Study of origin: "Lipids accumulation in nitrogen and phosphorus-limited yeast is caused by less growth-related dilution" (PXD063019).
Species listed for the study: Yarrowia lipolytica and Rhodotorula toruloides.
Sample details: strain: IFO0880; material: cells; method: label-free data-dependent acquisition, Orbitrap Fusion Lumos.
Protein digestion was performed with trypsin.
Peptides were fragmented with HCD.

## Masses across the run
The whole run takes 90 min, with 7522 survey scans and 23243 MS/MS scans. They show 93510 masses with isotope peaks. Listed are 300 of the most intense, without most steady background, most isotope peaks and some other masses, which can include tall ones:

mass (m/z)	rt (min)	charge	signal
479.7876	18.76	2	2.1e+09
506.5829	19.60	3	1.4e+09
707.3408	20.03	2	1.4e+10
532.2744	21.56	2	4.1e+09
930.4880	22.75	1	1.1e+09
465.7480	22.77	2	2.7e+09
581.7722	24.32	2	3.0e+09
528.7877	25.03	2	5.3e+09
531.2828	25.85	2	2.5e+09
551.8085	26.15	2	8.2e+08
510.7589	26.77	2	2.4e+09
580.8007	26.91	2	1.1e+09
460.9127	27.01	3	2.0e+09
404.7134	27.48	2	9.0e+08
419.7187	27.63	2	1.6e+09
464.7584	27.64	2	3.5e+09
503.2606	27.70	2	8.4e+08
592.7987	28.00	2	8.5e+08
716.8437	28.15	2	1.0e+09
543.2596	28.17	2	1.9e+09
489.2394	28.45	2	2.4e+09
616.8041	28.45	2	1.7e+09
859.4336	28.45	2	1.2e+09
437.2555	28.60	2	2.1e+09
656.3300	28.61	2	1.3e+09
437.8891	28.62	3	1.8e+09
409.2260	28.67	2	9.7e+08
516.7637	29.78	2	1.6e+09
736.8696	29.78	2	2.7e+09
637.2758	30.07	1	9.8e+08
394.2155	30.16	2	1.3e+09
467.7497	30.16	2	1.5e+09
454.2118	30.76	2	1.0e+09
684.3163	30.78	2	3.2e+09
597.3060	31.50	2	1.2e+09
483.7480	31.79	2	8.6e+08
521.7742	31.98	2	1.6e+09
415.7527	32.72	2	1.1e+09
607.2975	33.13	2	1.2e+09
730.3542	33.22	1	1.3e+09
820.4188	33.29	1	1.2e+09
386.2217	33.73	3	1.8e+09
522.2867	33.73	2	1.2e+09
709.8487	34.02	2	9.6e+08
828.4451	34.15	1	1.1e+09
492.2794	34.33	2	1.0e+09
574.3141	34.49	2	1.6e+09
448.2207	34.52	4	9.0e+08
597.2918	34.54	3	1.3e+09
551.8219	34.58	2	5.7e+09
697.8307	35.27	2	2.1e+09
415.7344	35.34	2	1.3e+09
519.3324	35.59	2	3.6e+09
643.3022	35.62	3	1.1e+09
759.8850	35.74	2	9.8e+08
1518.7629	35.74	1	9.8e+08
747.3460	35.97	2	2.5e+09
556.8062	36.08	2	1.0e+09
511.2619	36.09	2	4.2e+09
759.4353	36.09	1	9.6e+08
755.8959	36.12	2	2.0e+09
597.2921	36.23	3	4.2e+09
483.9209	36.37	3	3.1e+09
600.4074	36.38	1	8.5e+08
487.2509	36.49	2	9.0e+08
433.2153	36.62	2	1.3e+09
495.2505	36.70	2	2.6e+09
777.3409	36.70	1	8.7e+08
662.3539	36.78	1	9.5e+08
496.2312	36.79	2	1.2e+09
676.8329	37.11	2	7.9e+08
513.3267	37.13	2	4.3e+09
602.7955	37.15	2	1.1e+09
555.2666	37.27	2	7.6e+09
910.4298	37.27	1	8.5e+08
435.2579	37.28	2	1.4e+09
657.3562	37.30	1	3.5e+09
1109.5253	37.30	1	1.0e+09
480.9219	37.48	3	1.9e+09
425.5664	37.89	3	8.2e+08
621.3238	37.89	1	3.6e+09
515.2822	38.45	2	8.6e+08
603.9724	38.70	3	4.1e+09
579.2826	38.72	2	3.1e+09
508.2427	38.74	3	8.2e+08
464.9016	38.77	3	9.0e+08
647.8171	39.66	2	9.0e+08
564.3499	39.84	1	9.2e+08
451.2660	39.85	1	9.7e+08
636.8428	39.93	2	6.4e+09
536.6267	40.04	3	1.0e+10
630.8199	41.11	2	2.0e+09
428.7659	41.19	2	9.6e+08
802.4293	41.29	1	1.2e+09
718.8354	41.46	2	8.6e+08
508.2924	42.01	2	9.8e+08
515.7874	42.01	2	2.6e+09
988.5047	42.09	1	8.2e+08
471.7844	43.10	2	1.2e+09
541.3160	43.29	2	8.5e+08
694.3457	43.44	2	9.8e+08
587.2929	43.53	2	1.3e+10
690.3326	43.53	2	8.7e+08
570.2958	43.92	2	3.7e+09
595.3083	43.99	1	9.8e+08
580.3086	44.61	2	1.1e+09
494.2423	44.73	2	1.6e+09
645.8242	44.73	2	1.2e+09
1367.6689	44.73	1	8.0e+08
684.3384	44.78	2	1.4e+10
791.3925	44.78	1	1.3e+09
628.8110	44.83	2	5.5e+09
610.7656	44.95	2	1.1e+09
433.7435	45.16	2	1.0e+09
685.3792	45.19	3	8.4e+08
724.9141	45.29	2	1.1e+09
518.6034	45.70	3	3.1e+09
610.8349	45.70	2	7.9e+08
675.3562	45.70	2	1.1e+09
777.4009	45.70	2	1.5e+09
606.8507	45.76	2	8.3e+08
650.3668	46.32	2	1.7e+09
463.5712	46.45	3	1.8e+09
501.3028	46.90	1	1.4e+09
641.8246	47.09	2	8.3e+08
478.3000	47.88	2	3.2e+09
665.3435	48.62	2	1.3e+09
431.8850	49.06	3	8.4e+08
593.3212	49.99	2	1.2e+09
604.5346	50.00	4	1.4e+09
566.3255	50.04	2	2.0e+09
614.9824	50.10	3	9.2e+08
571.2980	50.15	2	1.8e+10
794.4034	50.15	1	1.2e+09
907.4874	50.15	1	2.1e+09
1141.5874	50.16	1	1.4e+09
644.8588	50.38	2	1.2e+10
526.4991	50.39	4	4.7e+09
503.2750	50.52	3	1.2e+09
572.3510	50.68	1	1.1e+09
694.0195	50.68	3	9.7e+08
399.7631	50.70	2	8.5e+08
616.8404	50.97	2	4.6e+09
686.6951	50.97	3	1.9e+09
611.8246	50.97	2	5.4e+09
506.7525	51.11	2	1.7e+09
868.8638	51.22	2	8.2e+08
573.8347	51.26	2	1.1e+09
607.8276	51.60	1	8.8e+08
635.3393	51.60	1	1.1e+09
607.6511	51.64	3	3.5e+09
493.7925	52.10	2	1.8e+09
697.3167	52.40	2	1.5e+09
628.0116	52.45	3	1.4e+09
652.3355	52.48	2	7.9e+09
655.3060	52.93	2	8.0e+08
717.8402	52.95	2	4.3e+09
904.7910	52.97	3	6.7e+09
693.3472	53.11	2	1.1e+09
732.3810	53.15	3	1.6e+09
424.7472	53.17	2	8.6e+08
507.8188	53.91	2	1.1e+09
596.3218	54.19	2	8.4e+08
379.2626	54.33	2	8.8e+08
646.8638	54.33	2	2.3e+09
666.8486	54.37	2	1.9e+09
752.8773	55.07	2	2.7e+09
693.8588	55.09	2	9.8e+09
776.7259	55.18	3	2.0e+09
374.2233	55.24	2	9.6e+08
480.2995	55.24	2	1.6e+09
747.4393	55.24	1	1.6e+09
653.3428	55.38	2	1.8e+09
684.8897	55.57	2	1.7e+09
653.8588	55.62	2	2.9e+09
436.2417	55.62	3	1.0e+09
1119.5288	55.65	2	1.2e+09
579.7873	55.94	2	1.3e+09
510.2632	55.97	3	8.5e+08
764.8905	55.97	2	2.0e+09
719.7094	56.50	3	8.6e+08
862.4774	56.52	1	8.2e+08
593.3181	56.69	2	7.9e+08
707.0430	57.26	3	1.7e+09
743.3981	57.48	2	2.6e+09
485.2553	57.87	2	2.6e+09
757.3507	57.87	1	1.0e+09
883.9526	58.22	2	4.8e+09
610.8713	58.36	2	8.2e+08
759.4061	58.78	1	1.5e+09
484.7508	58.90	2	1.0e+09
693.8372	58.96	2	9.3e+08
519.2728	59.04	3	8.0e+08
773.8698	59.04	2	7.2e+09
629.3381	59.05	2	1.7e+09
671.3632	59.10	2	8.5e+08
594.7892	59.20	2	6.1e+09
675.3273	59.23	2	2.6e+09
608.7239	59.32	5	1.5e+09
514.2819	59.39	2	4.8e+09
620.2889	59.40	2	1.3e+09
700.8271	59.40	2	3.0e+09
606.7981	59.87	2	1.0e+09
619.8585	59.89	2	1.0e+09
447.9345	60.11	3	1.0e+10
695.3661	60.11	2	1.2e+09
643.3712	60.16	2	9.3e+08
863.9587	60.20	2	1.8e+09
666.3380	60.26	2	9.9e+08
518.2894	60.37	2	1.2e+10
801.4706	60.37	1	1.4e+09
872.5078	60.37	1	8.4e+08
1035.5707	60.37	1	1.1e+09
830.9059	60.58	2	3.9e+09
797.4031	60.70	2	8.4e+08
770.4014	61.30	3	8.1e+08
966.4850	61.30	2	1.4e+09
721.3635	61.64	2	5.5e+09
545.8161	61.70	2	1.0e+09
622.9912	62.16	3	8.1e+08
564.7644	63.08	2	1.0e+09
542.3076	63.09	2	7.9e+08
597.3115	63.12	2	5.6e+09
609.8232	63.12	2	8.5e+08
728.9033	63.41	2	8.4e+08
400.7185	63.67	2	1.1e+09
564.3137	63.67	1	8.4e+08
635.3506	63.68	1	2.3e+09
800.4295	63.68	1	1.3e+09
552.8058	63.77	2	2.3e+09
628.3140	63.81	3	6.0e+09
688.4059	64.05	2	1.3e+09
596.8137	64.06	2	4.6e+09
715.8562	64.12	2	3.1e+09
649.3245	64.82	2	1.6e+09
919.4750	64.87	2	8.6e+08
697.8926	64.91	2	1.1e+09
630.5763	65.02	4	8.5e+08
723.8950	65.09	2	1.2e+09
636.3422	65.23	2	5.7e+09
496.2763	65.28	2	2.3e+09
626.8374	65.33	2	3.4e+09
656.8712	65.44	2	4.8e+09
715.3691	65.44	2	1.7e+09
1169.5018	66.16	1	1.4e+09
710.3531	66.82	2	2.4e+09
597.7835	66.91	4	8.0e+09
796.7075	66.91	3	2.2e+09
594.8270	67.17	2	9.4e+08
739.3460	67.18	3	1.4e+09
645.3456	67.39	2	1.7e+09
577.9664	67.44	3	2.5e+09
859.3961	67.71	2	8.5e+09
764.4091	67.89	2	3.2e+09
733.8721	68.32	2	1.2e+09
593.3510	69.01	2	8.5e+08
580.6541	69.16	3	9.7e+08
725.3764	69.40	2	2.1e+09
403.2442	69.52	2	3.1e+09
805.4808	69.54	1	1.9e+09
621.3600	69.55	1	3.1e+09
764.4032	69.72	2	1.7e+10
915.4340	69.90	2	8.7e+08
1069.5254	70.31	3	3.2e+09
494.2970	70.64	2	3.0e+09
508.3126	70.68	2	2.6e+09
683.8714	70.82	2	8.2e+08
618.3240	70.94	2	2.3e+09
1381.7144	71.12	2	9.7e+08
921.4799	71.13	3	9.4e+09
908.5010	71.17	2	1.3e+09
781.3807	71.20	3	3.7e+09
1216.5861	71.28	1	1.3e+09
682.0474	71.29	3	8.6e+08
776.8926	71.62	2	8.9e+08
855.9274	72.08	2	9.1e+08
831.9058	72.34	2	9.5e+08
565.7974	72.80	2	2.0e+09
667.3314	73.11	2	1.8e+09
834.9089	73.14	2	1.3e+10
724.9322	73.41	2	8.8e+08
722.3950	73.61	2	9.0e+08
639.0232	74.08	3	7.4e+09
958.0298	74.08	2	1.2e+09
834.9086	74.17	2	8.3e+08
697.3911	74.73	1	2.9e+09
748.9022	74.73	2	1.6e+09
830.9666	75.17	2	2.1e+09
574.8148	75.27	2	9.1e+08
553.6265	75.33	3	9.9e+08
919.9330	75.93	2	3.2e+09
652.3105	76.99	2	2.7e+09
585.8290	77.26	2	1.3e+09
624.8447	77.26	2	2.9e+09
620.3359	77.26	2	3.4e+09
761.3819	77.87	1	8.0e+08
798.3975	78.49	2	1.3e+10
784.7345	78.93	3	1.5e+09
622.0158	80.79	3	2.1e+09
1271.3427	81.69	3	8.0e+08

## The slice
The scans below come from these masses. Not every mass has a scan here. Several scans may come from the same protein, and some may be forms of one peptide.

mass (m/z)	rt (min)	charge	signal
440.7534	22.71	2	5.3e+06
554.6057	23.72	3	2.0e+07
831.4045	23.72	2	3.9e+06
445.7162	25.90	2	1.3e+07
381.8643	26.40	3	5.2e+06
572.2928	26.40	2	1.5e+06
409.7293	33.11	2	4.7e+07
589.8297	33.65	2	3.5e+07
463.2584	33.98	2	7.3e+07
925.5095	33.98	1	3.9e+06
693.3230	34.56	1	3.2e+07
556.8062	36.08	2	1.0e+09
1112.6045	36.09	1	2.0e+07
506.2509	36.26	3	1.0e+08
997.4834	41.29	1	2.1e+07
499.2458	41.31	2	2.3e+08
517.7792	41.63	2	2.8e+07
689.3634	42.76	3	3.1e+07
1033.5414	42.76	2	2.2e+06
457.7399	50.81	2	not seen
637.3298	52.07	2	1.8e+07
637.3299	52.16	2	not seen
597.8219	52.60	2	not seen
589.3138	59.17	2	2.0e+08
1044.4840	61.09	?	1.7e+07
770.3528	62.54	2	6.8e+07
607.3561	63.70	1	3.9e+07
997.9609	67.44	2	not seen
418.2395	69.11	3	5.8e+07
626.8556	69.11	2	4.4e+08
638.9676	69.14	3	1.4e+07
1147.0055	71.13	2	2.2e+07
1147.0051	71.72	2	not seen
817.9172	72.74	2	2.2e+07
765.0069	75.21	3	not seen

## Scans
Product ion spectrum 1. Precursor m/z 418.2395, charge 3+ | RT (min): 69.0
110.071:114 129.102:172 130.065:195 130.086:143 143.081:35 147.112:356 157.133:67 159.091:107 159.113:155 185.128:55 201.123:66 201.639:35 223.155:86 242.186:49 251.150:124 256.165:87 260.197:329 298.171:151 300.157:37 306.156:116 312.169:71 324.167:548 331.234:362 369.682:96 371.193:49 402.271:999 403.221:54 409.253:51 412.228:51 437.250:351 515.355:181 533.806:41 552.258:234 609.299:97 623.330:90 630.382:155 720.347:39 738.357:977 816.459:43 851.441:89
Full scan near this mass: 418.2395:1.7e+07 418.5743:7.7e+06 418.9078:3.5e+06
Ranking:
1. SVHIWDIAALK | 0.99
Source protein: BY PROTMAP: gi|472584823|gb|EMS22398.1| cell cycle arrest protein BUB3 [Rhodosporidium toruloides NP11] gi|647401042|emb|CDR46980.1| RHTO0S13e04346g1_1 [Rhodosporidium toruloides] (FGENESH: predicted gene_18.70, A0A0K3CRC7)
Assigned peaks: y4 at 402.271, b6 at 738.357, b3 at 324.167, y3 at 331.234, y1 at 147.112, b4 at 437.250, y2 at 260.197, HIWD internal at 552.258, y5 at 515.355, y1-H2O at 129.102, a2 at 159.113, y6 at 630.382, y1-NH3 at 130.086, HI internal at 251.150, b3-H2O at 306.156, immonium H at 110.071, immonium W at 159.091, b6^2 at 369.682, b5 at 623.330, b7 at 851.441, IAA internal at 256.165, HI-CO internal at 223.155, b5^2 at 312.169, IA-CO internal at 157.133, IA internal at 185.128, a4 at 409.253, y2-H2O at 242.186, DIAA internal at 371.193, y7 at 816.459, y9^2 at 533.806, b6-H2O at 720.347, DIA internal at 300.157, AA internal at 143.081, y4^2 at 201.639

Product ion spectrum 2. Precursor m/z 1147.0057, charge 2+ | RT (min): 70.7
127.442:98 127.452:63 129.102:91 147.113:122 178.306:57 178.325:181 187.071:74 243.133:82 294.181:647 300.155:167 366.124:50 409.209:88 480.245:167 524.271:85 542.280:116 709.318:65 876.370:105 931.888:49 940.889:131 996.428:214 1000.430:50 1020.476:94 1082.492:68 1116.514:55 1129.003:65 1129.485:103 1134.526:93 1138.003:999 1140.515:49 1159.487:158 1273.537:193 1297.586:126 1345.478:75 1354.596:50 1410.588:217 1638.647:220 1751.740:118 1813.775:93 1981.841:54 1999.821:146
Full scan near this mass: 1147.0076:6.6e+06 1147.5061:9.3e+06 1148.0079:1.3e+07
Ranking:
1. EGILELC(+125.05)HNYGTENDADFK | 0.99
Source protein: lactoylglutathione lyase (RHTO0S_06e06810g, A0A061AX78)
Assigned peaks: precursor-H2O^2 at 1138.003, y2 at 294.181, y13 at 1638.647, y12 at 1410.588, y9 at 996.428, y11 at 1273.537, b3 at 300.155, y4 at 480.245, y10 at 1159.487, b17 at 1999.821, y15^2 at 940.889, b10 at 1297.586, y1 at 147.113, y14 at 1751.740, b5 at 542.280, y14^2 at 876.370, b8 at 1020.476, b15 at 1813.775, b9 at 1134.526, y1-H2O at 129.102, y3 at 409.209, b5-H2O at 524.271, LE internal at 243.133, b2 at 187.071, y18^2 at 1082.492, y6 at 709.318, b9-H2O at 1116.514, b17-H2O at 1981.841, C(+125.05)H internal at 366.124, b17^2 at 1000.430, b11 at 1354.596, y15-H2O^2 at 931.888

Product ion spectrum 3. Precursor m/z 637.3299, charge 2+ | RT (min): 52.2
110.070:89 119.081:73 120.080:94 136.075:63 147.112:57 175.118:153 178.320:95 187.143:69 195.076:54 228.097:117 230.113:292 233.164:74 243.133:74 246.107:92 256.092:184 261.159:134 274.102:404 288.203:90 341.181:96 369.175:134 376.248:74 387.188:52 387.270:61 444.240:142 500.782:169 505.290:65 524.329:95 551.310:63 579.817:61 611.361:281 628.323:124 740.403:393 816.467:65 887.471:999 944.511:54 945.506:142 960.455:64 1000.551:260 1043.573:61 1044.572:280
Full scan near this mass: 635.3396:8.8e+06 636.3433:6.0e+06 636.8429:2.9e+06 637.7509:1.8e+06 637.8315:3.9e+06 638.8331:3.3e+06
Ranking:
1. DGTIFESHVLR | 0.99
Source protein: non-specific serine/threonine protein kinase (RHTO0S_11e05644g, A0A061B902)
Assigned peaks: y7 at 887.471, b3 at 274.102, y6 at 740.403, y5 at 611.361, y8 at 1000.551, b3-H2O at 256.092, y8^2 at 500.782, y1 at 175.118, y7^2 at 444.240, b4-H2O at 369.175, IF internal at 261.159, precursor-H2O^2 at 628.323, y4 at 524.329, immonium F at 120.080, a3 at 246.107, y2 at 288.203, immonium H at 110.070, IF-CO internal at 233.164, y9^2 at 551.310, y10^2 at 579.817, y3 at 387.270, b4 at 387.188

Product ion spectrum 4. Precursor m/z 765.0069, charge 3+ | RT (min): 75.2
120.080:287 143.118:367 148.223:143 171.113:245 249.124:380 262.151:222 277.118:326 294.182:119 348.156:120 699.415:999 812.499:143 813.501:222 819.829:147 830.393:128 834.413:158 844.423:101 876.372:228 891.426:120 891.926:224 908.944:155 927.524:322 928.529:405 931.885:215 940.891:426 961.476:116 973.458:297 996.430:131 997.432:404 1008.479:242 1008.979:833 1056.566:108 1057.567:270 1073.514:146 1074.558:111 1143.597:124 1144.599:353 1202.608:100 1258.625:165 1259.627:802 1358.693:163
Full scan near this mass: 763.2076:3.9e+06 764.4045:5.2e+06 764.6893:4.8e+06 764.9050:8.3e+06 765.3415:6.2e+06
The same neutral mass as scan 2, at another charge, but 4 min later. Shared peaks include scan 2's y2, y9, y14^2 and y15^2.
Ranking:
1. EGILELC(+125.05)HNYGTENDADFK | 0.90
Source protein: lactoylglutathione lyase (RHTO0S_06e06810g, A0A061AX78)
Assigned peaks: y15^2 at 940.891, y16^2 at 997.432, immonium F at 120.080, y14^2 at 876.372, y15-H2O^2 at 931.885, y13^2 at 819.829, y9 at 996.430, y2 at 294.182

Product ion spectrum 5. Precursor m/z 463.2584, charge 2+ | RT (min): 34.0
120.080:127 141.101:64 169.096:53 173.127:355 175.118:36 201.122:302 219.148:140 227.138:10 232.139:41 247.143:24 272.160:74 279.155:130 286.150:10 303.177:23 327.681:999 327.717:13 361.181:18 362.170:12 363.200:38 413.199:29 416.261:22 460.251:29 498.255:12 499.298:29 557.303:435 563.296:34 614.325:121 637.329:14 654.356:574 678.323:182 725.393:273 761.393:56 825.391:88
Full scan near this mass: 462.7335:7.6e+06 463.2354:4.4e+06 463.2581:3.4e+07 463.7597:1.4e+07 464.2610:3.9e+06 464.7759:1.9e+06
Ranking:
1. SLAPPVEGR | 0.99
Source protein: BY PROTMAP: gi|472587995|gb|EMS25491.1| mitochondrial ribosomal small-subunit protein Mrp51 [Rhodosporidium toruloides NP11] gi|647401502|emb|CDR47792.1| RHTO0S15e01926g1_1 [Rhodosporidium toruloides] (FGENESH: predicted gene_7.453, A0A0K3CHU2)
Assigned peaks: y6^2 at 327.681, y6 at 654.356, y5 at 557.303, a2 at 173.127, b2 at 201.122, y7 at 725.393, y5^2 at 279.155, b3 at 272.160, AP-CO internal at 141.101, AP internal at 169.096, y2 at 232.139, y7^2 at 363.200, y1 at 175.118, y4 at 460.251, y3 at 361.181, y6-NH3 at 637.329

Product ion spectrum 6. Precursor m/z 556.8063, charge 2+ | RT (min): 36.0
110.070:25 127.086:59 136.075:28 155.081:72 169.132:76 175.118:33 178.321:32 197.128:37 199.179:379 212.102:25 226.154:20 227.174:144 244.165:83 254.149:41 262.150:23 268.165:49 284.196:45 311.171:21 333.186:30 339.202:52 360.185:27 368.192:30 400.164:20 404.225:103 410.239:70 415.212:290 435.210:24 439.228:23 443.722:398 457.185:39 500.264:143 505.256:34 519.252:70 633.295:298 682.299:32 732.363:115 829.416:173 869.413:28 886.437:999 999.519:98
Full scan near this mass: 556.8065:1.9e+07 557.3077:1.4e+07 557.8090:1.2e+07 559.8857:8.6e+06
Ranking:
1. ILGPVNDAASR | 0.99
Source protein: BY PROTMAP: gi|472587995|gb|EMS25491.1| mitochondrial ribosomal small-subunit protein Mrp51 [Rhodosporidium toruloides NP11] gi|647401502|emb|CDR47792.1| RHTO0S15e01926g1_1 [Rhodosporidium toruloides] (FGENESH: predicted gene_7.453, A0A0K3CHU2)
Assigned peaks: y9 at 886.437, y9^2 at 443.722, a2 at 199.179, y6 at 633.295, y8^2 at 415.212, y8 at 829.416, b2 at 227.174, y10^2 at 500.264, y7 at 732.363, y4 at 404.225, y10 at 999.519, PV-CO internal at 169.132, GP internal at 155.081, y5 at 519.252, GP-CO internal at 127.086, LGP internal at 268.165, b3 at 284.196, GPV internal at 254.149, PV internal at 197.128, y1 at 175.118, y3 at 333.186, GPVN internal at 368.192, y9-NH3 at 869.413, y9-NH3^2 at 435.210, y2 at 262.150, PVN internal at 311.171

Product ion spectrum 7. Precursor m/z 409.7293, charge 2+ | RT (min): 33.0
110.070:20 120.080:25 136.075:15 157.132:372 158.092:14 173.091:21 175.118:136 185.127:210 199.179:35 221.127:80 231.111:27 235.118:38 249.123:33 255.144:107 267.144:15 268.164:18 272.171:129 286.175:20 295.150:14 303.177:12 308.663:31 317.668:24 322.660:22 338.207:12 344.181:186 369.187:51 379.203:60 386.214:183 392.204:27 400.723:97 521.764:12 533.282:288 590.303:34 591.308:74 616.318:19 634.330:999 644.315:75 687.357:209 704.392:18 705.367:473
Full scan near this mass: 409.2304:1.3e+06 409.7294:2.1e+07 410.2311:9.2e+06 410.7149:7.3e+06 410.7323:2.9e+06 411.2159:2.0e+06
Ranking:
1. LATFNPR | 0.99
Source protein: BY PROTMAP: gi|472587995|gb|EMS25491.1| mitochondrial ribosomal small-subunit protein Mrp51 [Rhodosporidium toruloides NP11] gi|647401502|emb|CDR47792.1| RHTO0S15e01926g1_1 [Rhodosporidium toruloides] (FGENESH: predicted gene_7.453, A0A0K3CHU2)
Assigned peaks: y5 at 634.330, y6 at 705.367, a2 at 157.132, y4 at 533.282, b2 at 185.127, y6-H2O at 687.357, y6-H2O^2 at 344.181, y3 at 386.214, y1 at 175.118, y2 at 272.171, y2-NH3 at 255.144, precursor-H2O^2 at 400.723, TF-CO internal at 221.127, y3-NH3 at 369.187, TF internal at 249.123, y5-H2O^2 at 308.663, TF-H2O internal at 231.111, immonium F at 120.080, y5^2 at 317.668, AT internal at 173.091, b3 at 286.175, y5-H2O at 616.318, b3-H2O at 268.164, y4^2 at 267.144, y1-NH3 at 158.092

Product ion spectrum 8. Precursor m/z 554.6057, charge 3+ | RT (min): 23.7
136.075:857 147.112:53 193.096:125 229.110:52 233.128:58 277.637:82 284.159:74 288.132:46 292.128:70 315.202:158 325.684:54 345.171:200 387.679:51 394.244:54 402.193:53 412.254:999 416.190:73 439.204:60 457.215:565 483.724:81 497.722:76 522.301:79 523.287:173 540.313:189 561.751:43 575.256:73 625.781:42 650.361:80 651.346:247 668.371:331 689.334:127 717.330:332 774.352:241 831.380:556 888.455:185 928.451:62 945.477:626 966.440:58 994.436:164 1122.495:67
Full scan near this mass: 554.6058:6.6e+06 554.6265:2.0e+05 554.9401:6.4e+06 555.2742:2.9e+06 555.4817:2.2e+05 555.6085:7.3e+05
Ranking:
1. ARNDPYGGYQQPPAK | 0.99
Source protein: Protein kinase-like domain-containing protein (FGENESH: predicted gene_8.143, A0A0K3CIG7)
Assigned peaks: y4 at 412.254, immonium Y at 136.075, y9 at 945.477, b4 at 457.215, b8 at 831.380, b6 at 717.330, y6 at 668.371, y6-NH3 at 651.346, b7 at 774.352, y5 at 540.313, y8 at 888.455, y5-NH3 at 523.287, b9 at 994.436, y3 at 315.202, a6 at 689.334, b5^2 at 277.637, b9^2 at 497.722, b8^2 at 416.190, YQ internal at 292.128, b10 at 1122.495, y9-NH3 at 928.451, b4-H2O at 439.204, a9 at 966.440, y4-H2O at 394.244, y1 at 147.112, b4^2 at 229.110, b7^2 at 387.679, b10^2 at 561.751, b11^2 at 625.781

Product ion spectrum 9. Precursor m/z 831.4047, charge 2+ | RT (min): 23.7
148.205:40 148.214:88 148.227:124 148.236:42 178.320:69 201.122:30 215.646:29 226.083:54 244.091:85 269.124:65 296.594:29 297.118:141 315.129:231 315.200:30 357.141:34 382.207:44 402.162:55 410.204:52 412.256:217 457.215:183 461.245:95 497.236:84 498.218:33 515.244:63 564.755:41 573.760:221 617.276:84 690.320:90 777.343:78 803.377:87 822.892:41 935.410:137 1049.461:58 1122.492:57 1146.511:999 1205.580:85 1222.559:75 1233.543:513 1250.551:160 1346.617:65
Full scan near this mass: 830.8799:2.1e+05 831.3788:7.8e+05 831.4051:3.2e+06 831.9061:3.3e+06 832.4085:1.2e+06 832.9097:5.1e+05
The same neutral mass as scan 8, at another charge and at about the same time. The peaks in common include that scan's b4, b10, y3 and y4.
Ranking:
1. ARNDPYGGYQQPPAK | 0.90
Source protein: Protein kinase-like domain-containing protein (FGENESH: predicted gene_8.143, A0A0K3CIG7)
Assigned peaks: b11-NH3 at 1233.543, y4 at 412.256, b4 at 457.215, b11 at 1250.551, y11 at 1205.580, b11-NH3^2 at 617.276, a11 at 1222.559, b10 at 1122.492, precursor-NH3^2 at 822.892, y3 at 315.200, y2-NH3 at 201.122
Likely co-fragmented peptide: ENALSPNGTSGGDAGSAR, 2+, precursor 830.88. Ions: b2 at 244.091, b3 at 315.129, y5 at 461.245, b5 at 515.244, y9 at 777.343, y11 at 935.410, y12 at 1049.461, y13 at 1146.511, y15 at 1346.617

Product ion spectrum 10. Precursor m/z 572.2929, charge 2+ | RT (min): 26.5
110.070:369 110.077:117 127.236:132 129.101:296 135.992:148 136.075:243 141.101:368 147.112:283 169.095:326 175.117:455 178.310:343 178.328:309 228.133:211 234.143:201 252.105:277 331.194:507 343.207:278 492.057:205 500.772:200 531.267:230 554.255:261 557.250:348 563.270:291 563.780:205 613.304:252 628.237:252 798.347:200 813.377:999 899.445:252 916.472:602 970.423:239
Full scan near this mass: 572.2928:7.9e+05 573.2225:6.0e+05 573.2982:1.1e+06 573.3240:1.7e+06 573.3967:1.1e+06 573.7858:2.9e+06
Ranking:
1. PRFPDAEPSK | 0.80
Source protein: BY PROTMAP: gi|472587995|gb|EMS25491.1| mitochondrial ribosomal small-subunit protein Mrp51 [Rhodosporidium toruloides NP11] gi|647401502|emb|CDR47792.1| RHTO0S15e01926g1_1 [Rhodosporidium toruloides] (FGENESH: predicted gene_7.453, A0A0K3CHU2), if the peptide is right
Assigned peaks: b7 at 813.377, y3 at 331.194, y1-H2O at 129.101, y1 at 147.112, b5 at 613.304, y5 at 531.267, precursor-NH3^2 at 563.780, y2 at 234.143

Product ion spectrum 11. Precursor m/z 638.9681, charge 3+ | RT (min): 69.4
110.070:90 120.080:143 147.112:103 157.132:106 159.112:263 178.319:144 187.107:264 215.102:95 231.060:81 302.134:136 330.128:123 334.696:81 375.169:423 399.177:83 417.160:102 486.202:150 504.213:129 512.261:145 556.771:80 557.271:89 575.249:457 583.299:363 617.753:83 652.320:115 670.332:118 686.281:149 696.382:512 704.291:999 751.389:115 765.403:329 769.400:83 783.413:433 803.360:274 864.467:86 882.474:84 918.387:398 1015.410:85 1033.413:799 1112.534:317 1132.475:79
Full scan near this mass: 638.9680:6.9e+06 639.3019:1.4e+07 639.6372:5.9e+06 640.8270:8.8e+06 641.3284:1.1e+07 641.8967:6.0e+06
Ranking:
1. GFGHIAISVDDVEAEC(+125.05)K | 0.99
Source protein: lactoylglutathione lyase (RHTO0S_06e06810g, A0A061AX78)
Assigned peaks: y5 at 704.291, y8 at 1033.413, b7 at 696.382, y4 at 575.249, b8 at 783.413, y2 at 375.169, y7 at 918.387, b6 at 583.299, b8-H2O at 765.403, b11 at 1112.534, y6 at 803.360, SV internal at 187.107, SV-CO internal at 159.112, y3-H2O at 486.202, y5-H2O at 686.281, b5 at 512.261, immonium F at 120.080, SVD internal at 302.134, y3 at 504.213, VDD internal at 330.128, y1 at 147.112, SVDD internal at 417.160, VD internal at 215.102, immonium H at 110.070, b11^2 isotope at 557.271, b9-H2O at 864.467, y8-H2O at 1015.410, b9 at 882.474, b4 at 399.177, DD internal at 231.060, b11^2 at 556.771, y9 at 1132.475

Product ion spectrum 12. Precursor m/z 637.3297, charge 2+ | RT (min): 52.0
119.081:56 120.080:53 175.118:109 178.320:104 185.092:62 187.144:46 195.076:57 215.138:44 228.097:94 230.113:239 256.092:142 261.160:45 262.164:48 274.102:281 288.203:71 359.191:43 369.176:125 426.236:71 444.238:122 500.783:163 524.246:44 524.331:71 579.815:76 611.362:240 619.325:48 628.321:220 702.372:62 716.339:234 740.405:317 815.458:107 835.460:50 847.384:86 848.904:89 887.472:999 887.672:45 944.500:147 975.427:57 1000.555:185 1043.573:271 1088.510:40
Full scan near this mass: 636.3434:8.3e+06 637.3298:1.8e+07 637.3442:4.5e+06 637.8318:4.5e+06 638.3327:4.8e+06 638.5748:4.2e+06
The same precursor as scan 3 and at about the same time. Shared peaks include that scan's y4, y5, y6, y7, y7^2, y8, y8^2 and y10^2.
Ranking:
1. DGTIFESHVLR | 0.99
Source protein: non-specific serine/threonine protein kinase (RHTO0S_11e05644g, A0A061B902)
Assigned peaks: y7 at 887.472, y6 at 740.405, b3 at 274.102, y5 at 611.362, precursor-H2O^2 at 628.321, y8 at 1000.555, y8^2 at 500.783, b3-H2O at 256.092, b4-H2O at 369.176, y7^2 at 444.238, y1 at 175.118, y10^2 at 579.815, y4 at 524.331, y2 at 288.203, immonium F at 120.080, TI-CO internal at 187.144, IF internal at 261.160, TI internal at 215.138

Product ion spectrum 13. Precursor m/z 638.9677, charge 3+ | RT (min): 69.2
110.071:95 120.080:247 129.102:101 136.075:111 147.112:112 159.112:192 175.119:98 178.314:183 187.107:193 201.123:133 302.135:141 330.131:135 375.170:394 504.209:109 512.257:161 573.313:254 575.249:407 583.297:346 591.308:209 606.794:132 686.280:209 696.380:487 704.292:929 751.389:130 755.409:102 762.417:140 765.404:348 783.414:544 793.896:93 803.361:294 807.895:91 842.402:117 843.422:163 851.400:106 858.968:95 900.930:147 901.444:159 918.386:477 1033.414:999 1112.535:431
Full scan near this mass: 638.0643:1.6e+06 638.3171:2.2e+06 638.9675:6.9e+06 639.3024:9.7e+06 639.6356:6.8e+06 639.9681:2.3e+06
Same precursor as scan 11 and at about the same time. The peaks in common include that scan's y1, y2, y3, y4, y5, y6, y7 and y8.
Ranking:
1. GFGHIAISVDDVEAEC(+125.05)K | 0.99
Source protein: lactoylglutathione lyase (RHTO0S_06e06810g, A0A061AX78)
Assigned peaks: y8 at 1033.414, y5 at 704.292, b8 at 783.414, b7 at 696.380, y7 at 918.386, b11 at 1112.535, y4 at 575.249, y2 at 375.170, b8-H2O at 765.404, b6 at 583.297, y6 at 803.361, immonium F at 120.080, y5-H2O at 686.280, SV internal at 187.107, SV-CO internal at 159.112, b5 at 512.257, SVD internal at 302.135, VDD internal at 330.131, IS internal at 201.123, y1 at 147.112, y3 at 504.209, y1-H2O at 129.102, immonium H at 110.071

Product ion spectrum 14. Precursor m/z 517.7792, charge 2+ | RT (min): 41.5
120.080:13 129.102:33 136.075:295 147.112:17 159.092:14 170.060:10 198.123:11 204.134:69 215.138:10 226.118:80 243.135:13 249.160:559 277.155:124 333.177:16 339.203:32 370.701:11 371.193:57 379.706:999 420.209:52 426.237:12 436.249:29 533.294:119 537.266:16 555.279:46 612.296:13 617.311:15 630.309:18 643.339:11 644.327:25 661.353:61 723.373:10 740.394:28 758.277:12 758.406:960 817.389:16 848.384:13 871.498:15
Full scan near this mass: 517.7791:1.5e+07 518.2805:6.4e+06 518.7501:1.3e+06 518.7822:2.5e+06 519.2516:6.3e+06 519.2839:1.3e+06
Ranking:
1. YLPQLSEGK | 0.99
Source protein: Short/branched chain specific acyl-CoA dehydrogenase, mitochondrial (RHTO0S_08e00650g, A0A061B1K7)
Assigned peaks: y7^2 at 379.706, y7 at 758.406, a2 at 249.160, immonium Y at 136.075, b2 at 277.155, y5 at 533.294, PQ internal at 226.118, y2 at 204.134, y6 at 661.353, y7-NH3^2 at 371.193, y4 at 420.209, PQLSE internal at 555.279, y1-H2O at 129.102, LPQ internal at 339.203, y8^2 at 436.249, y7-H2O at 740.394, y6-NH3 at 644.327, y1 at 147.112, y3 at 333.177, y8 at 871.498, PQLSEG internal at 612.296, PQLS internal at 426.237, y6-H2O at 643.339, PQ-CO internal at 198.123, y7-H2O^2 at 370.701

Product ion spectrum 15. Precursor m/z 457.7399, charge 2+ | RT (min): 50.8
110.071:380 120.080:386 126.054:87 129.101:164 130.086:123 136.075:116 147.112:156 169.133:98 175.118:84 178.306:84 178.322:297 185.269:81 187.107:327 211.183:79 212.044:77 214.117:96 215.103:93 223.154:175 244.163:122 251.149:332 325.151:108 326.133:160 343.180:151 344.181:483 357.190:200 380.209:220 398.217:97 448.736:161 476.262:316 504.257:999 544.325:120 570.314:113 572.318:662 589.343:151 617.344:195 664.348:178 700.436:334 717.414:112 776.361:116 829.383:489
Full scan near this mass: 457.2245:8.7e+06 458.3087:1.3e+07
Ranking: unidentified

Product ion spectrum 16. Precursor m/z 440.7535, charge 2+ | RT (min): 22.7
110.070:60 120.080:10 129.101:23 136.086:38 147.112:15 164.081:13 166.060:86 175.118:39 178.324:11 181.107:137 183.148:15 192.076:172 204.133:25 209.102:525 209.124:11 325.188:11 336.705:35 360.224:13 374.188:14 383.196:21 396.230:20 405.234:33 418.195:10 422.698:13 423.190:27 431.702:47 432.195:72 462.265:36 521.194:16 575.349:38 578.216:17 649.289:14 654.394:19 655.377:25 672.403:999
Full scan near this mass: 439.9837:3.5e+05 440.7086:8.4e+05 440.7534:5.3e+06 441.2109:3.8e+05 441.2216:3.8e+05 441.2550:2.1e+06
Ranking:
1. AHPLSSLR | 0.95
Source protein: Uncharacterized protein (Rt10032_c07g3285, A0A511KFW9)
Assigned peaks: y6 at 672.403, b2 at 209.102, a2 at 181.107, immonium H at 110.070, y1 at 175.118, y5 at 575.349, y4 at 462.265, y6^2 at 336.705, y7^2 at 405.234, y6-NH3 at 655.377, y7-H2O^2 at 396.230, y6-H2O at 654.394

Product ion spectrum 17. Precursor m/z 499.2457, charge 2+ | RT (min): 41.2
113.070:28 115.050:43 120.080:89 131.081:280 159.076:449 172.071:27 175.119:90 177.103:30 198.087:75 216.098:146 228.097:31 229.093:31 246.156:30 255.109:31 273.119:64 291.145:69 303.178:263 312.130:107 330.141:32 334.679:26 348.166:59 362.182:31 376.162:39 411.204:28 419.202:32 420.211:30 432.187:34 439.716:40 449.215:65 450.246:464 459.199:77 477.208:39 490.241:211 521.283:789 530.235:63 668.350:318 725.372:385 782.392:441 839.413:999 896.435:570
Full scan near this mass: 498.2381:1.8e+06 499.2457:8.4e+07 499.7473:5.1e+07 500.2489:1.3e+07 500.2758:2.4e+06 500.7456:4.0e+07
Ranking:
1. TGGGGFAFGAR | 0.99
Source protein: BY PROTMAP: gi|472587995|gb|EMS25491.1| mitochondrial ribosomal small-subunit protein Mrp51 [Rhodosporidium toruloides NP11] gi|647401502|emb|CDR47792.1| RHTO0S15e01926g1_1 [Rhodosporidium toruloides] (FGENESH: predicted gene_7.453, A0A0K3CHU2)
Assigned peaks: y9 at 839.413, y5 at 521.283, y10 at 896.435, y4 at 450.246, b2 at 159.076, y8 at 782.392, y7 at 725.372, y6 at 668.350, a2 at 131.081, y3 at 303.178, precursor-H2O^2 at 490.241, b3 at 216.098, b5-H2O at 312.130, y1 at 175.119, immonium F at 120.080, b6-H2O at 459.199, b3-H2O at 198.087, a6 at 449.215, b4 at 273.119, b7-H2O at 530.235, GG internal at 115.050, b6 at 477.208, b5 at 330.141, GGGG internal at 229.093, b4-H2O at 255.109, y2 at 246.156, y9^2 at 420.211, GGG internal at 172.071, y6^2 at 334.679

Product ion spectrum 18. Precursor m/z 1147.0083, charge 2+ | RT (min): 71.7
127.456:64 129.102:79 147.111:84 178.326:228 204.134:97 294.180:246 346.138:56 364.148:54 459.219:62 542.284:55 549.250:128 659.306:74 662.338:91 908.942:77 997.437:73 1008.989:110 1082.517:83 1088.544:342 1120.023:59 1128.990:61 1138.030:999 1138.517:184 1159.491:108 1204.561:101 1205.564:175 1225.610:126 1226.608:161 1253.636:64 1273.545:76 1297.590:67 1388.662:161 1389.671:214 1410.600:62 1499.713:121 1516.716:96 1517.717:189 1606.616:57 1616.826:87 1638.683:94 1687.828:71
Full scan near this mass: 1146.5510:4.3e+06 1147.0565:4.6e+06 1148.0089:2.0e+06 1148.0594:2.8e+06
The same precursor as scan 2. Shared peaks include that scan's b5, b10, y1, y2, y10, y11 and y12.
Ranking:
1. EGILELC(+125.05)HNYGTENDADFK | 0.90
Source protein: lactoylglutathione lyase (RHTO0S_06e06810g, A0A061AX78)
Assigned peaks: y2 at 294.180, y10 at 1159.491, y1 at 147.111, y1-H2O at 129.102, y11 at 1273.545, y16^2 at 997.437, b10 at 1297.590, y12 at 1410.600, b5 at 542.284
Likely co-fragmented peptide: EFSIEAVQYHPESILSEEGK, 2+, precursor 1146.55. Ions: y2 at 204.134, y5 at 549.250, y6 at 662.338, y10 at 1088.544, b10 at 1204.561, y11 at 1225.610

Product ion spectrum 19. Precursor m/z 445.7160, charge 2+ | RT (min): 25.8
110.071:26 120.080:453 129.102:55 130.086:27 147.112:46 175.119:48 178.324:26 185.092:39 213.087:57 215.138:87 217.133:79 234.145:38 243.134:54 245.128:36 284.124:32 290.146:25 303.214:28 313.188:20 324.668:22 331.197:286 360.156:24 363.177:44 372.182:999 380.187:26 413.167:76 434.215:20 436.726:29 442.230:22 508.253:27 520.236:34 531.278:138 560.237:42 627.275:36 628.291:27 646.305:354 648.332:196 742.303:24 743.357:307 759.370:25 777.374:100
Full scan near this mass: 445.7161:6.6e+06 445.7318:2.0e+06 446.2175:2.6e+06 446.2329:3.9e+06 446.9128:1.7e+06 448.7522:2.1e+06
Ranking:
1. FPDAEPSK | 0.99
Source protein: BY PROTMAP: gi|472587995|gb|EMS25491.1| mitochondrial ribosomal small-subunit protein Mrp51 [Rhodosporidium toruloides NP11] gi|647401502|emb|CDR47792.1| RHTO0S15e01926g1_1 [Rhodosporidium toruloides] (FGENESH: predicted gene_7.453, A0A0K3CHU2)
Assigned peaks: y7^2 at 372.182, immonium F at 120.080, y6 at 646.305, y7 at 743.357, y3 at 331.197, y5 at 531.278, a2 at 217.133, PDAE internal at 413.167, PD internal at 213.087, y1-H2O at 129.102, y1 at 147.112, y7-H2O^2 at 363.177, b5 at 560.237, PS internal at 185.092, y2 at 234.145, b2 at 245.128, PDA internal at 284.124, y6-H2O at 628.291, y1-NH3 at 130.086, b3 at 360.156, y4-H2O at 442.230, y3-H2O at 313.188

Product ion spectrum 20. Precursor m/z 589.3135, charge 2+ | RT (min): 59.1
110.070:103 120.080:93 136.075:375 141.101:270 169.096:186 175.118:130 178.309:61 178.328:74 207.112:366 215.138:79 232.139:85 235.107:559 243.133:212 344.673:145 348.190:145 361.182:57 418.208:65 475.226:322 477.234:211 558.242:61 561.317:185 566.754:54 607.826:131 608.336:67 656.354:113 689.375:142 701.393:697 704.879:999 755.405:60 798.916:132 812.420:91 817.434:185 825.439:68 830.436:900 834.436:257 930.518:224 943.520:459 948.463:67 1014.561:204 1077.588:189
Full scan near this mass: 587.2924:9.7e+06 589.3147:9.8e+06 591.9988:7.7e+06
Ranking:
1. YAIEILNEGR | 0.99
Source protein: Short/branched chain specific acyl-CoA dehydrogenase, mitochondrial (RHTO0S_08e00650g, A0A061B1K7)
Assigned peaks: y7 at 830.436, y6 at 701.393, b2 at 235.107, y8 at 943.520, immonium Y at 136.075, a2 at 207.112, y4 at 475.226, IE internal at 243.133, b4 at 477.234, y9 at 1014.561, b3 at 348.190, y1 at 175.118, y7-H2O at 812.420, y2 at 232.139, IE-CO internal at 215.138, y3 at 361.182

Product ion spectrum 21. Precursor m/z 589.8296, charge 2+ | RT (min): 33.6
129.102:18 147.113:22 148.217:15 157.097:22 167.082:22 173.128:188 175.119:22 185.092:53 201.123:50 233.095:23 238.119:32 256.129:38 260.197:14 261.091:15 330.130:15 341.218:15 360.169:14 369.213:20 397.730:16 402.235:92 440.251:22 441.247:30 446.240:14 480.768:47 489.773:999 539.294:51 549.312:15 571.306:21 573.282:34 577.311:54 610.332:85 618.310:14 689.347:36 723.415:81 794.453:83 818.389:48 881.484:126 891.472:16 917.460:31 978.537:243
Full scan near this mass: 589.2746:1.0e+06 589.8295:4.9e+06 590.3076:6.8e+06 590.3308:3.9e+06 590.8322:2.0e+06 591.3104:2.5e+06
Ranking: no confident match

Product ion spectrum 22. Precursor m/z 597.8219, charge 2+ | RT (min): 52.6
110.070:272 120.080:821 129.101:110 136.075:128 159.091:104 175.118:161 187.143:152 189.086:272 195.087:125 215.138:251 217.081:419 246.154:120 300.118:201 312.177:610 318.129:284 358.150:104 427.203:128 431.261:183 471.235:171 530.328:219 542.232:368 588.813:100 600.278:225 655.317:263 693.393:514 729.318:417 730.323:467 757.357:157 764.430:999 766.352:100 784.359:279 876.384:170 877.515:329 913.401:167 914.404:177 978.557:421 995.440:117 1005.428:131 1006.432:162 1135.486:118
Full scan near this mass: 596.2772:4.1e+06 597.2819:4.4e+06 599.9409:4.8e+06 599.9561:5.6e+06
Ranking:
1. SETLAYVGGLGK | 0.99
Source protein: BY PROTMAP: gi|472584823|gb|EMS22398.1| cell cycle arrest protein BUB3 [Rhodosporidium toruloides NP11] gi|647401042|emb|CDR46980.1| RHTO0S13e04346g1_1 [Rhodosporidium toruloides] (FGENESH: predicted gene_18.70, A0A0K3CRC7)
Assigned peaks: y8 at 764.430, y7 at 693.393, y10 at 978.557, b2 at 217.081, y9 at 877.515, b3 at 318.129, a2 at 189.086, y6 at 530.328, b3-H2O at 300.118, y5 at 431.261, immonium Y at 136.075, y1-H2O at 129.101, precursor-H2O^2 at 588.813
Likely co-fragmented peptide: HGYIEEFEEIDDHR, 3+, precursor 596.93. Ions: y1 at 175.118, b2 at 195.087, y2 at 312.177, b3 at 358.150, y3 at 427.203, b4 at 471.235, y4 at 542.232, b5 at 600.278, y5 at 655.317, b6 at 729.318, y6 at 784.359, b7 at 876.384, y7 at 913.401, b8 at 1005.428

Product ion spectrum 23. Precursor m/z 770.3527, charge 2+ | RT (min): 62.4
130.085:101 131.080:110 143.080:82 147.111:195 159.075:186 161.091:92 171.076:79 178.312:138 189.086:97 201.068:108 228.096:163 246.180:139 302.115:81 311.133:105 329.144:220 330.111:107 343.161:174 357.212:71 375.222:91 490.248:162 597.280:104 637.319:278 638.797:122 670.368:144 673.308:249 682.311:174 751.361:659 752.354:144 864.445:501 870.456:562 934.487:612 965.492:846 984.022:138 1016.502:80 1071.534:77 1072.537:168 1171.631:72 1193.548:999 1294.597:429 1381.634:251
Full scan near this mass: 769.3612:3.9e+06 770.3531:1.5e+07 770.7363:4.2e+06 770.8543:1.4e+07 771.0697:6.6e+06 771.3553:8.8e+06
Ranking:
1. ASSTC(+125.05)TLNFDEVK | 0.99
Source protein: Short/branched chain specific acyl-CoA dehydrogenase, mitochondrial (RHTO0S_08e00650g, A0A061B1K7)
Assigned peaks: y9 at 1193.548, y8 at 965.492, y6 at 751.361, y7 at 864.445, y10 at 1294.597, y5 at 637.319, y11 at 1381.634, b4-H2O at 329.144, y1 at 147.111, b2 at 159.075, y11-H2O^2 at 682.311, b3-H2O at 228.096, y4 at 490.248, y2 at 246.180, y10-H2O^2 at 638.797, a2 at 131.080, TC(+125.05) internal at 330.111, y9^2 at 597.280, y1-NH3 at 130.085, ST internal at 189.086, ST-CO internal at 161.091, y3 at 375.222, TC(+125.05)-CO internal at 302.115, ST-H2O internal at 171.076, y3-H2O at 357.212

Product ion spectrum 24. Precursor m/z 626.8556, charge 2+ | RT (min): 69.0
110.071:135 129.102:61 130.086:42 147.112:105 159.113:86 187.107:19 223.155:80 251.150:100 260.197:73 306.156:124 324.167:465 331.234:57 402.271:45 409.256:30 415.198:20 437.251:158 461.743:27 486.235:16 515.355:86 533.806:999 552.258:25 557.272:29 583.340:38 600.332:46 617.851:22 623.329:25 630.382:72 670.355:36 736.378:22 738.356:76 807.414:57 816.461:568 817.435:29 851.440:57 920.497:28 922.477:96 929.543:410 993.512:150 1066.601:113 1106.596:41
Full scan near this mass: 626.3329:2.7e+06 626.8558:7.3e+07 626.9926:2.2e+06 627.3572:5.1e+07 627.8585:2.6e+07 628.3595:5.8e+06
Same neutral mass as scan 1, at another charge and at about the same time. Recurring here: scan 1's y1, y2, y3, y4, y5, y6, y7 and y9^2.
Ranking:
1. SVHIWDIAALK | 0.99
Source protein: BY PROTMAP: gi|472584823|gb|EMS22398.1| cell cycle arrest protein BUB3 [Rhodosporidium toruloides NP11] gi|647401042|emb|CDR46980.1| RHTO0S13e04346g1_1 [Rhodosporidium toruloides] (FGENESH: predicted gene_18.70, A0A0K3CRC7)
Assigned peaks: y9^2 at 533.806, y7 at 816.461, b3 at 324.167, y8 at 929.543, b4 at 437.251, b9 at 993.512, immonium H at 110.071, b3-H2O at 306.156, y9 at 1066.601, y1 at 147.112, HI internal at 251.150, b8 at 922.477, y5 at 515.355, a2 at 159.113, HI-CO internal at 223.155, b6 at 738.356, y2 at 260.197, y6 at 630.382, y1-H2O at 129.102, b7 at 851.440, y3 at 331.234, y4 at 402.271, y1-NH3 at 130.086, b10 at 1106.596, y10^2 at 583.340, a4 at 409.256, b8^2 at 461.743, HIWD internal at 552.258, b5 at 623.329, precursor-H2O^2 at 617.851, IWD internal at 415.198, b2 at 187.107, WDIA internal at 486.235

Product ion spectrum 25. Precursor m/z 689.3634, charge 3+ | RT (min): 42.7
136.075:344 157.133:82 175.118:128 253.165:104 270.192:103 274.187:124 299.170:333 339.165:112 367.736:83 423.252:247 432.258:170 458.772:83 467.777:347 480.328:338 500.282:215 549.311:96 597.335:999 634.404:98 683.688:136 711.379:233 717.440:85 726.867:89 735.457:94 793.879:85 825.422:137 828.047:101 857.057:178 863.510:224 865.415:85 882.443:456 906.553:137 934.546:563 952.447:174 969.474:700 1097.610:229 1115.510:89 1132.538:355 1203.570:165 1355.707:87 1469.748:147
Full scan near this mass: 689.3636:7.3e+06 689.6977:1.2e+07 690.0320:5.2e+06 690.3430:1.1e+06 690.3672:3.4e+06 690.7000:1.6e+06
Ranking:
1. IRPLPGTQAYSGNNPPEVR | 0.99
Source protein: BY PROTMAP: gi|472587995|gb|EMS25491.1| mitochondrial ribosomal small-subunit protein Mrp51 [Rhodosporidium toruloides NP11] gi|647401502|emb|CDR47792.1| RHTO0S15e01926g1_1 [Rhodosporidium toruloides] (FGENESH: predicted gene_7.453, A0A0K3CHU2)
Assigned peaks: y5 at 597.335, y9 at 969.474, b9 at 934.546, y8 at 882.443, y10 at 1132.538, b9^2 at 467.777, immonium Y at 136.075, b4 at 480.328, y5^2 at 299.170, b8-H2O^2 at 423.252, y6 at 711.379, b10 at 1097.610, b8 at 863.510, y4 at 500.282, y9-NH3 at 952.447, b8^2 at 432.258, y11 at 1203.570, b14 at 1469.748, y7 at 825.422, a9 at 906.553, precursor-NH3^3 at 683.688, y1 at 175.118, y2 at 274.187, b2-NH3 at 253.165, b2 at 270.192, b6 at 634.404, b10^2 at 549.311, b7 at 735.457, b14-NH3^2 at 726.867, y10-NH3 at 1115.510, b13 at 1355.707, y15^2 at 793.879, y8-NH3 at 865.415, b7-H2O at 717.440, b9-H2O^2 at 458.772

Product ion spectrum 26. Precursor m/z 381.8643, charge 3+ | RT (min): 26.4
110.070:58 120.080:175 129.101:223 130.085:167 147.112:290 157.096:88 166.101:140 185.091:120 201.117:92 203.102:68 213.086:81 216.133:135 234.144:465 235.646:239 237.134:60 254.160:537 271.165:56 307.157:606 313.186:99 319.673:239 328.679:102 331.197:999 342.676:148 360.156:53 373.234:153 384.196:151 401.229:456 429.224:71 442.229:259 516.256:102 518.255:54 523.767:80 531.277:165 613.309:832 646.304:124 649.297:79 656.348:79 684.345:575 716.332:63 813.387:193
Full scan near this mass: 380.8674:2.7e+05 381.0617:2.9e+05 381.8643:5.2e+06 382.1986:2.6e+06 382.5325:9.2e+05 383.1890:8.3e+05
Compared with scan 19, the neutral mass is about 253.15 Da heavier. Recurring here: scan 19's y1, y2, y3, y5 and y6. Moved by the same mass: scan 19's b3 to 613.309 (b5 here), b5 to 813.387 (b7 here).
Ranking:
1. PRFPDAEPSK | 0.99
Source protein: BY PROTMAP: gi|472587995|gb|EMS25491.1| mitochondrial ribosomal small-subunit protein Mrp51 [Rhodosporidium toruloides NP11] gi|647401502|emb|CDR47792.1| RHTO0S15e01926g1_1 [Rhodosporidium toruloides] (FGENESH: predicted gene_7.453, A0A0K3CHU2)
Assigned peaks: y3 at 331.197, b5 at 613.309, b5^2 at 307.157, b6 at 684.345, b2 at 254.160, y2 at 234.144, b3 at 401.229, y1 at 147.112, y4-H2O at 442.229, y1-H2O at 129.101, b7 at 813.387, immonium F at 120.080, y1-NH3 at 130.085, y5 at 531.277, a3 at 373.234, b6^2 at 342.676, y3^2 at 166.101, y2-H2O at 216.133, y6 at 646.304, PS internal at 185.091, RFPD internal at 516.256, y3-H2O at 313.186, b3^2 at 201.117, y3-H2O^2 at 157.096, PD internal at 213.086, y9^2 at 523.767, a6 at 656.348, b2-NH3 at 237.134, FPD internal at 360.156

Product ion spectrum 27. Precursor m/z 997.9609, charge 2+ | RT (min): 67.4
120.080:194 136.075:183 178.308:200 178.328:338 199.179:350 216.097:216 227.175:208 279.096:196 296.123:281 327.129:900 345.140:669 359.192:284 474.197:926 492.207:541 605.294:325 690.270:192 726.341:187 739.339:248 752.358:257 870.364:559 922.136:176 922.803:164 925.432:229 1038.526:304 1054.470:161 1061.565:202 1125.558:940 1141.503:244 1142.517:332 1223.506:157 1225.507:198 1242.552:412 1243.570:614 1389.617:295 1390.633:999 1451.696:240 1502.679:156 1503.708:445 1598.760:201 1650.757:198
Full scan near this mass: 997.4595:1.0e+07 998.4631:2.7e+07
Ranking:
1. ILGM(+15.99)ELVHESPGGDFTNY | 0.90
Source protein: lactoylglutathione lyase (RHTO0S_06e06810g, A0A061AX78)
Assigned peaks: b10 at 1125.558, PGGDF internal at 474.197, PGGD internal at 327.129, y8 at 870.364, a2 at 199.179, b9 at 1038.526, y2 at 296.123, b14 at 1451.696, b2 at 227.175, b10-CH4SO at 1061.565, b15 at 1598.760, y2-NH3 at 279.096, immonium F at 120.080, b14^2 at 726.341, immonium Y at 136.075, y11 at 1223.506

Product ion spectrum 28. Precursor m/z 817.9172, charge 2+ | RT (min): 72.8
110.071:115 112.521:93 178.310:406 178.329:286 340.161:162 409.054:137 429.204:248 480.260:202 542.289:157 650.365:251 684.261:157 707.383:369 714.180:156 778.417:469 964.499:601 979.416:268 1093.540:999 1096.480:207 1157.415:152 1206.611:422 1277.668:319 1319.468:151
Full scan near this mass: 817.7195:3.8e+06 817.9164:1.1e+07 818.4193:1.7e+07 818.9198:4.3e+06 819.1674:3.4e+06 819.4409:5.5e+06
Ranking:
1. AASQAIEWAGGLGFTR | 0.99
Source protein: Short/branched chain specific acyl-CoA dehydrogenase, mitochondrial (RHTO0S_08e00650g, A0A061B1K7)
Assigned peaks: y10 at 1093.540, y9 at 964.499, y8 at 778.417, y11 at 1206.611, y7 at 707.383, y12 at 1277.668, y6 at 650.365, b5 at 429.204, y4 at 480.260, b4-H2O at 340.161, b6 at 542.289

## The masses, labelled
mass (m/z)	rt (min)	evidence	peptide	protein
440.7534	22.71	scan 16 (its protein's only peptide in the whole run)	AHPLSSLR	Uncharacterized protein (A0A511KFW9) (rests on one peptide)
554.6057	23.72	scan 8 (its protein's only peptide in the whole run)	ARNDPYGGYQQPPAK	Protein kinase-like domain-containing protein (A0A0K3CIG7) (rests on one peptide)
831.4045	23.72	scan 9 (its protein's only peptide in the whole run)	ARNDPYGGYQQPPAK	Protein kinase-like domain-containing protein (A0A0K3CIG7) (rests on one peptide)
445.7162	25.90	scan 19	FPDAEPSK	BY PROTMAP: gi|472587995|gb|EMS25491.1| mitochondrial ribosomal small-subunit protein Mrp51 [Rhodosporidium toruloides NP11] gi|647401502|emb|CDR47792.1| RHTO0S15e01926g1_1 [Rhodosporidium toruloides] (A0A0K3CHU2)
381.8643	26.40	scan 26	PRFPDAEPSK	BY PROTMAP: gi|472587995|gb|EMS25491.1| mitochondrial ribosomal small-subunit protein Mrp51 [Rhodosporidium toruloides NP11] gi|647401502|emb|CDR47792.1| RHTO0S15e01926g1_1 [Rhodosporidium toruloides] (A0A0K3CHU2)
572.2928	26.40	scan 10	PRFPDAEPSK (uncertain)	BY PROTMAP: gi|472587995|gb|EMS25491.1| mitochondrial ribosomal small-subunit protein Mrp51 [Rhodosporidium toruloides NP11] gi|647401502|emb|CDR47792.1| RHTO0S15e01926g1_1 [Rhodosporidium toruloides] (A0A0K3CHU2), if the peptide is right
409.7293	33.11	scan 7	LATFNPR	BY PROTMAP: gi|472587995|gb|EMS25491.1| mitochondrial ribosomal small-subunit protein Mrp51 [Rhodosporidium toruloides NP11] gi|647401502|emb|CDR47792.1| RHTO0S15e01926g1_1 [Rhodosporidium toruloides] (A0A0K3CHU2)
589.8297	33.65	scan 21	unlabelled	-
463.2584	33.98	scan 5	SLAPPVEGR	BY PROTMAP: gi|472587995|gb|EMS25491.1| mitochondrial ribosomal small-subunit protein Mrp51 [Rhodosporidium toruloides NP11] gi|647401502|emb|CDR47792.1| RHTO0S15e01926g1_1 [Rhodosporidium toruloides] (A0A0K3CHU2)
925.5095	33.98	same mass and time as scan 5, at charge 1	SLAPPVEGR	BY PROTMAP: gi|472587995|gb|EMS25491.1| mitochondrial ribosomal small-subunit protein Mrp51 [Rhodosporidium toruloides NP11] gi|647401502|emb|CDR47792.1| RHTO0S15e01926g1_1 [Rhodosporidium toruloides] (A0A0K3CHU2)
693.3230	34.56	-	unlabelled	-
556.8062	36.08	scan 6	ILGPVNDAASR	BY PROTMAP: gi|472587995|gb|EMS25491.1| mitochondrial ribosomal small-subunit protein Mrp51 [Rhodosporidium toruloides NP11] gi|647401502|emb|CDR47792.1| RHTO0S15e01926g1_1 [Rhodosporidium toruloides] (A0A0K3CHU2)
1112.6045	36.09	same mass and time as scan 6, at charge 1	ILGPVNDAASR	BY PROTMAP: gi|472587995|gb|EMS25491.1| mitochondrial ribosomal small-subunit protein Mrp51 [Rhodosporidium toruloides NP11] gi|647401502|emb|CDR47792.1| RHTO0S15e01926g1_1 [Rhodosporidium toruloides] (A0A0K3CHU2)
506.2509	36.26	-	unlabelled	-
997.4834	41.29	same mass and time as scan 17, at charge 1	TGGGGFAFGAR	BY PROTMAP: gi|472587995|gb|EMS25491.1| mitochondrial ribosomal small-subunit protein Mrp51 [Rhodosporidium toruloides NP11] gi|647401502|emb|CDR47792.1| RHTO0S15e01926g1_1 [Rhodosporidium toruloides] (A0A0K3CHU2)
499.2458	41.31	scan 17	TGGGGFAFGAR	BY PROTMAP: gi|472587995|gb|EMS25491.1| mitochondrial ribosomal small-subunit protein Mrp51 [Rhodosporidium toruloides NP11] gi|647401502|emb|CDR47792.1| RHTO0S15e01926g1_1 [Rhodosporidium toruloides] (A0A0K3CHU2)
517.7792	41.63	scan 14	YLPQLSEGK	Short/branched chain specific acyl-CoA dehydrogenase, mitochondrial (A0A061B1K7)
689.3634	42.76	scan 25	IRPLPGTQAYSGNNPPEVR	BY PROTMAP: gi|472587995|gb|EMS25491.1| mitochondrial ribosomal small-subunit protein Mrp51 [Rhodosporidium toruloides NP11] gi|647401502|emb|CDR47792.1| RHTO0S15e01926g1_1 [Rhodosporidium toruloides] (A0A0K3CHU2)
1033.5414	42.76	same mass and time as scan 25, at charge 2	IRPLPGTQAYSGNNPPEVR	BY PROTMAP: gi|472587995|gb|EMS25491.1| mitochondrial ribosomal small-subunit protein Mrp51 [Rhodosporidium toruloides NP11] gi|647401502|emb|CDR47792.1| RHTO0S15e01926g1_1 [Rhodosporidium toruloides] (A0A0K3CHU2)
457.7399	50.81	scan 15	unlabelled	-
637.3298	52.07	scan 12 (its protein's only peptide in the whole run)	DGTIFESHVLR	non-specific serine/threonine protein kinase (A0A061B902) (rests on one peptide)
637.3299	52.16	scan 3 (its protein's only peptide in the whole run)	DGTIFESHVLR	non-specific serine/threonine protein kinase (A0A061B902) (rests on one peptide)
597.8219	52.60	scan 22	SETLAYVGGLGK	BY PROTMAP: gi|472584823|gb|EMS22398.1| cell cycle arrest protein BUB3 [Rhodosporidium toruloides NP11] gi|647401042|emb|CDR46980.1| RHTO0S13e04346g1_1 [Rhodosporidium toruloides] (A0A0K3CRC7)
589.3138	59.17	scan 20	YAIEILNEGR	Short/branched chain specific acyl-CoA dehydrogenase, mitochondrial (A0A061B1K7)
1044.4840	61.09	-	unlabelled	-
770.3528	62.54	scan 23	ASSTC(+125.05)TLNFDEVK	Short/branched chain specific acyl-CoA dehydrogenase, mitochondrial (A0A061B1K7)
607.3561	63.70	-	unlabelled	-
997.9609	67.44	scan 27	ILGM(+15.99)ELVHESPGGDFTNY	lactoylglutathione lyase (A0A061AX78)
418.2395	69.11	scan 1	SVHIWDIAALK	BY PROTMAP: gi|472584823|gb|EMS22398.1| cell cycle arrest protein BUB3 [Rhodosporidium toruloides NP11] gi|647401042|emb|CDR46980.1| RHTO0S13e04346g1_1 [Rhodosporidium toruloides] (A0A0K3CRC7)
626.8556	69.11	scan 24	SVHIWDIAALK	BY PROTMAP: gi|472584823|gb|EMS22398.1| cell cycle arrest protein BUB3 [Rhodosporidium toruloides NP11] gi|647401042|emb|CDR46980.1| RHTO0S13e04346g1_1 [Rhodosporidium toruloides] (A0A0K3CRC7)
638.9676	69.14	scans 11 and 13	GFGHIAISVDDVEAEC(+125.05)K	lactoylglutathione lyase (A0A061AX78)
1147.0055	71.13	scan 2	EGILELC(+125.05)HNYGTENDADFK	lactoylglutathione lyase (A0A061AX78)
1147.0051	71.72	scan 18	EGILELC(+125.05)HNYGTENDADFK	lactoylglutathione lyase (A0A061AX78)
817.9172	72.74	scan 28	AASQAIEWAGGLGFTR	Short/branched chain specific acyl-CoA dehydrogenase, mitochondrial (A0A061B1K7)
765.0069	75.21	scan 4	EGILELC(+125.05)HNYGTENDADFK	lactoylglutathione lyase (A0A061AX78)

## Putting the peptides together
- Scans 1, 22 and 24: 2 peptides of BY PROTMAP: gi|472584823|gb|EMS22398.1| cell cycle arrest protein BUB3 [Rhodosporidium toruloides NP11] gi|647401042|emb|CDR46980.1| RHTO0S13e04346g1_1 [Rhodosporidium toruloides] (FGENESH: predicted gene_18.70, A0A0K3CRC7). These scans cover residues 67-78 and 164-174 of its 348 residues.
- Scans 2, 4, 11, 13, 18 and 27: 3 peptides of lactoylglutathione lyase (RHTO0S_06e06810g, A0A061AX78). These scans cover residues 17-34, 59-77 and 88-104 of its 155 residues.
- Scans 5, 6, 7, 17, 19, 25 and 26: 7 peptides of BY PROTMAP: gi|472587995|gb|EMS25491.1| mitochondrial ribosomal small-subunit protein Mrp51 [Rhodosporidium toruloides NP11] gi|647401502|emb|CDR47792.1| RHTO0S15e01926g1_1 [Rhodosporidium toruloides] (FGENESH: predicted gene_7.453, A0A0K3CHU2). These scans cover residues 24-30, 288-297, 326-345, 460-478 and 481-491 of its 593 residues. Scan 10 may belong here too.
- Scans 14, 20, 23 and 28: 4 peptides of Short/branched chain specific acyl-CoA dehydrogenase, mitochondrial (RHTO0S_08e00650g, A0A061B1K7). These scans cover residues 148-156, 244-256, 272-281 and 368-383 of its 420 residues.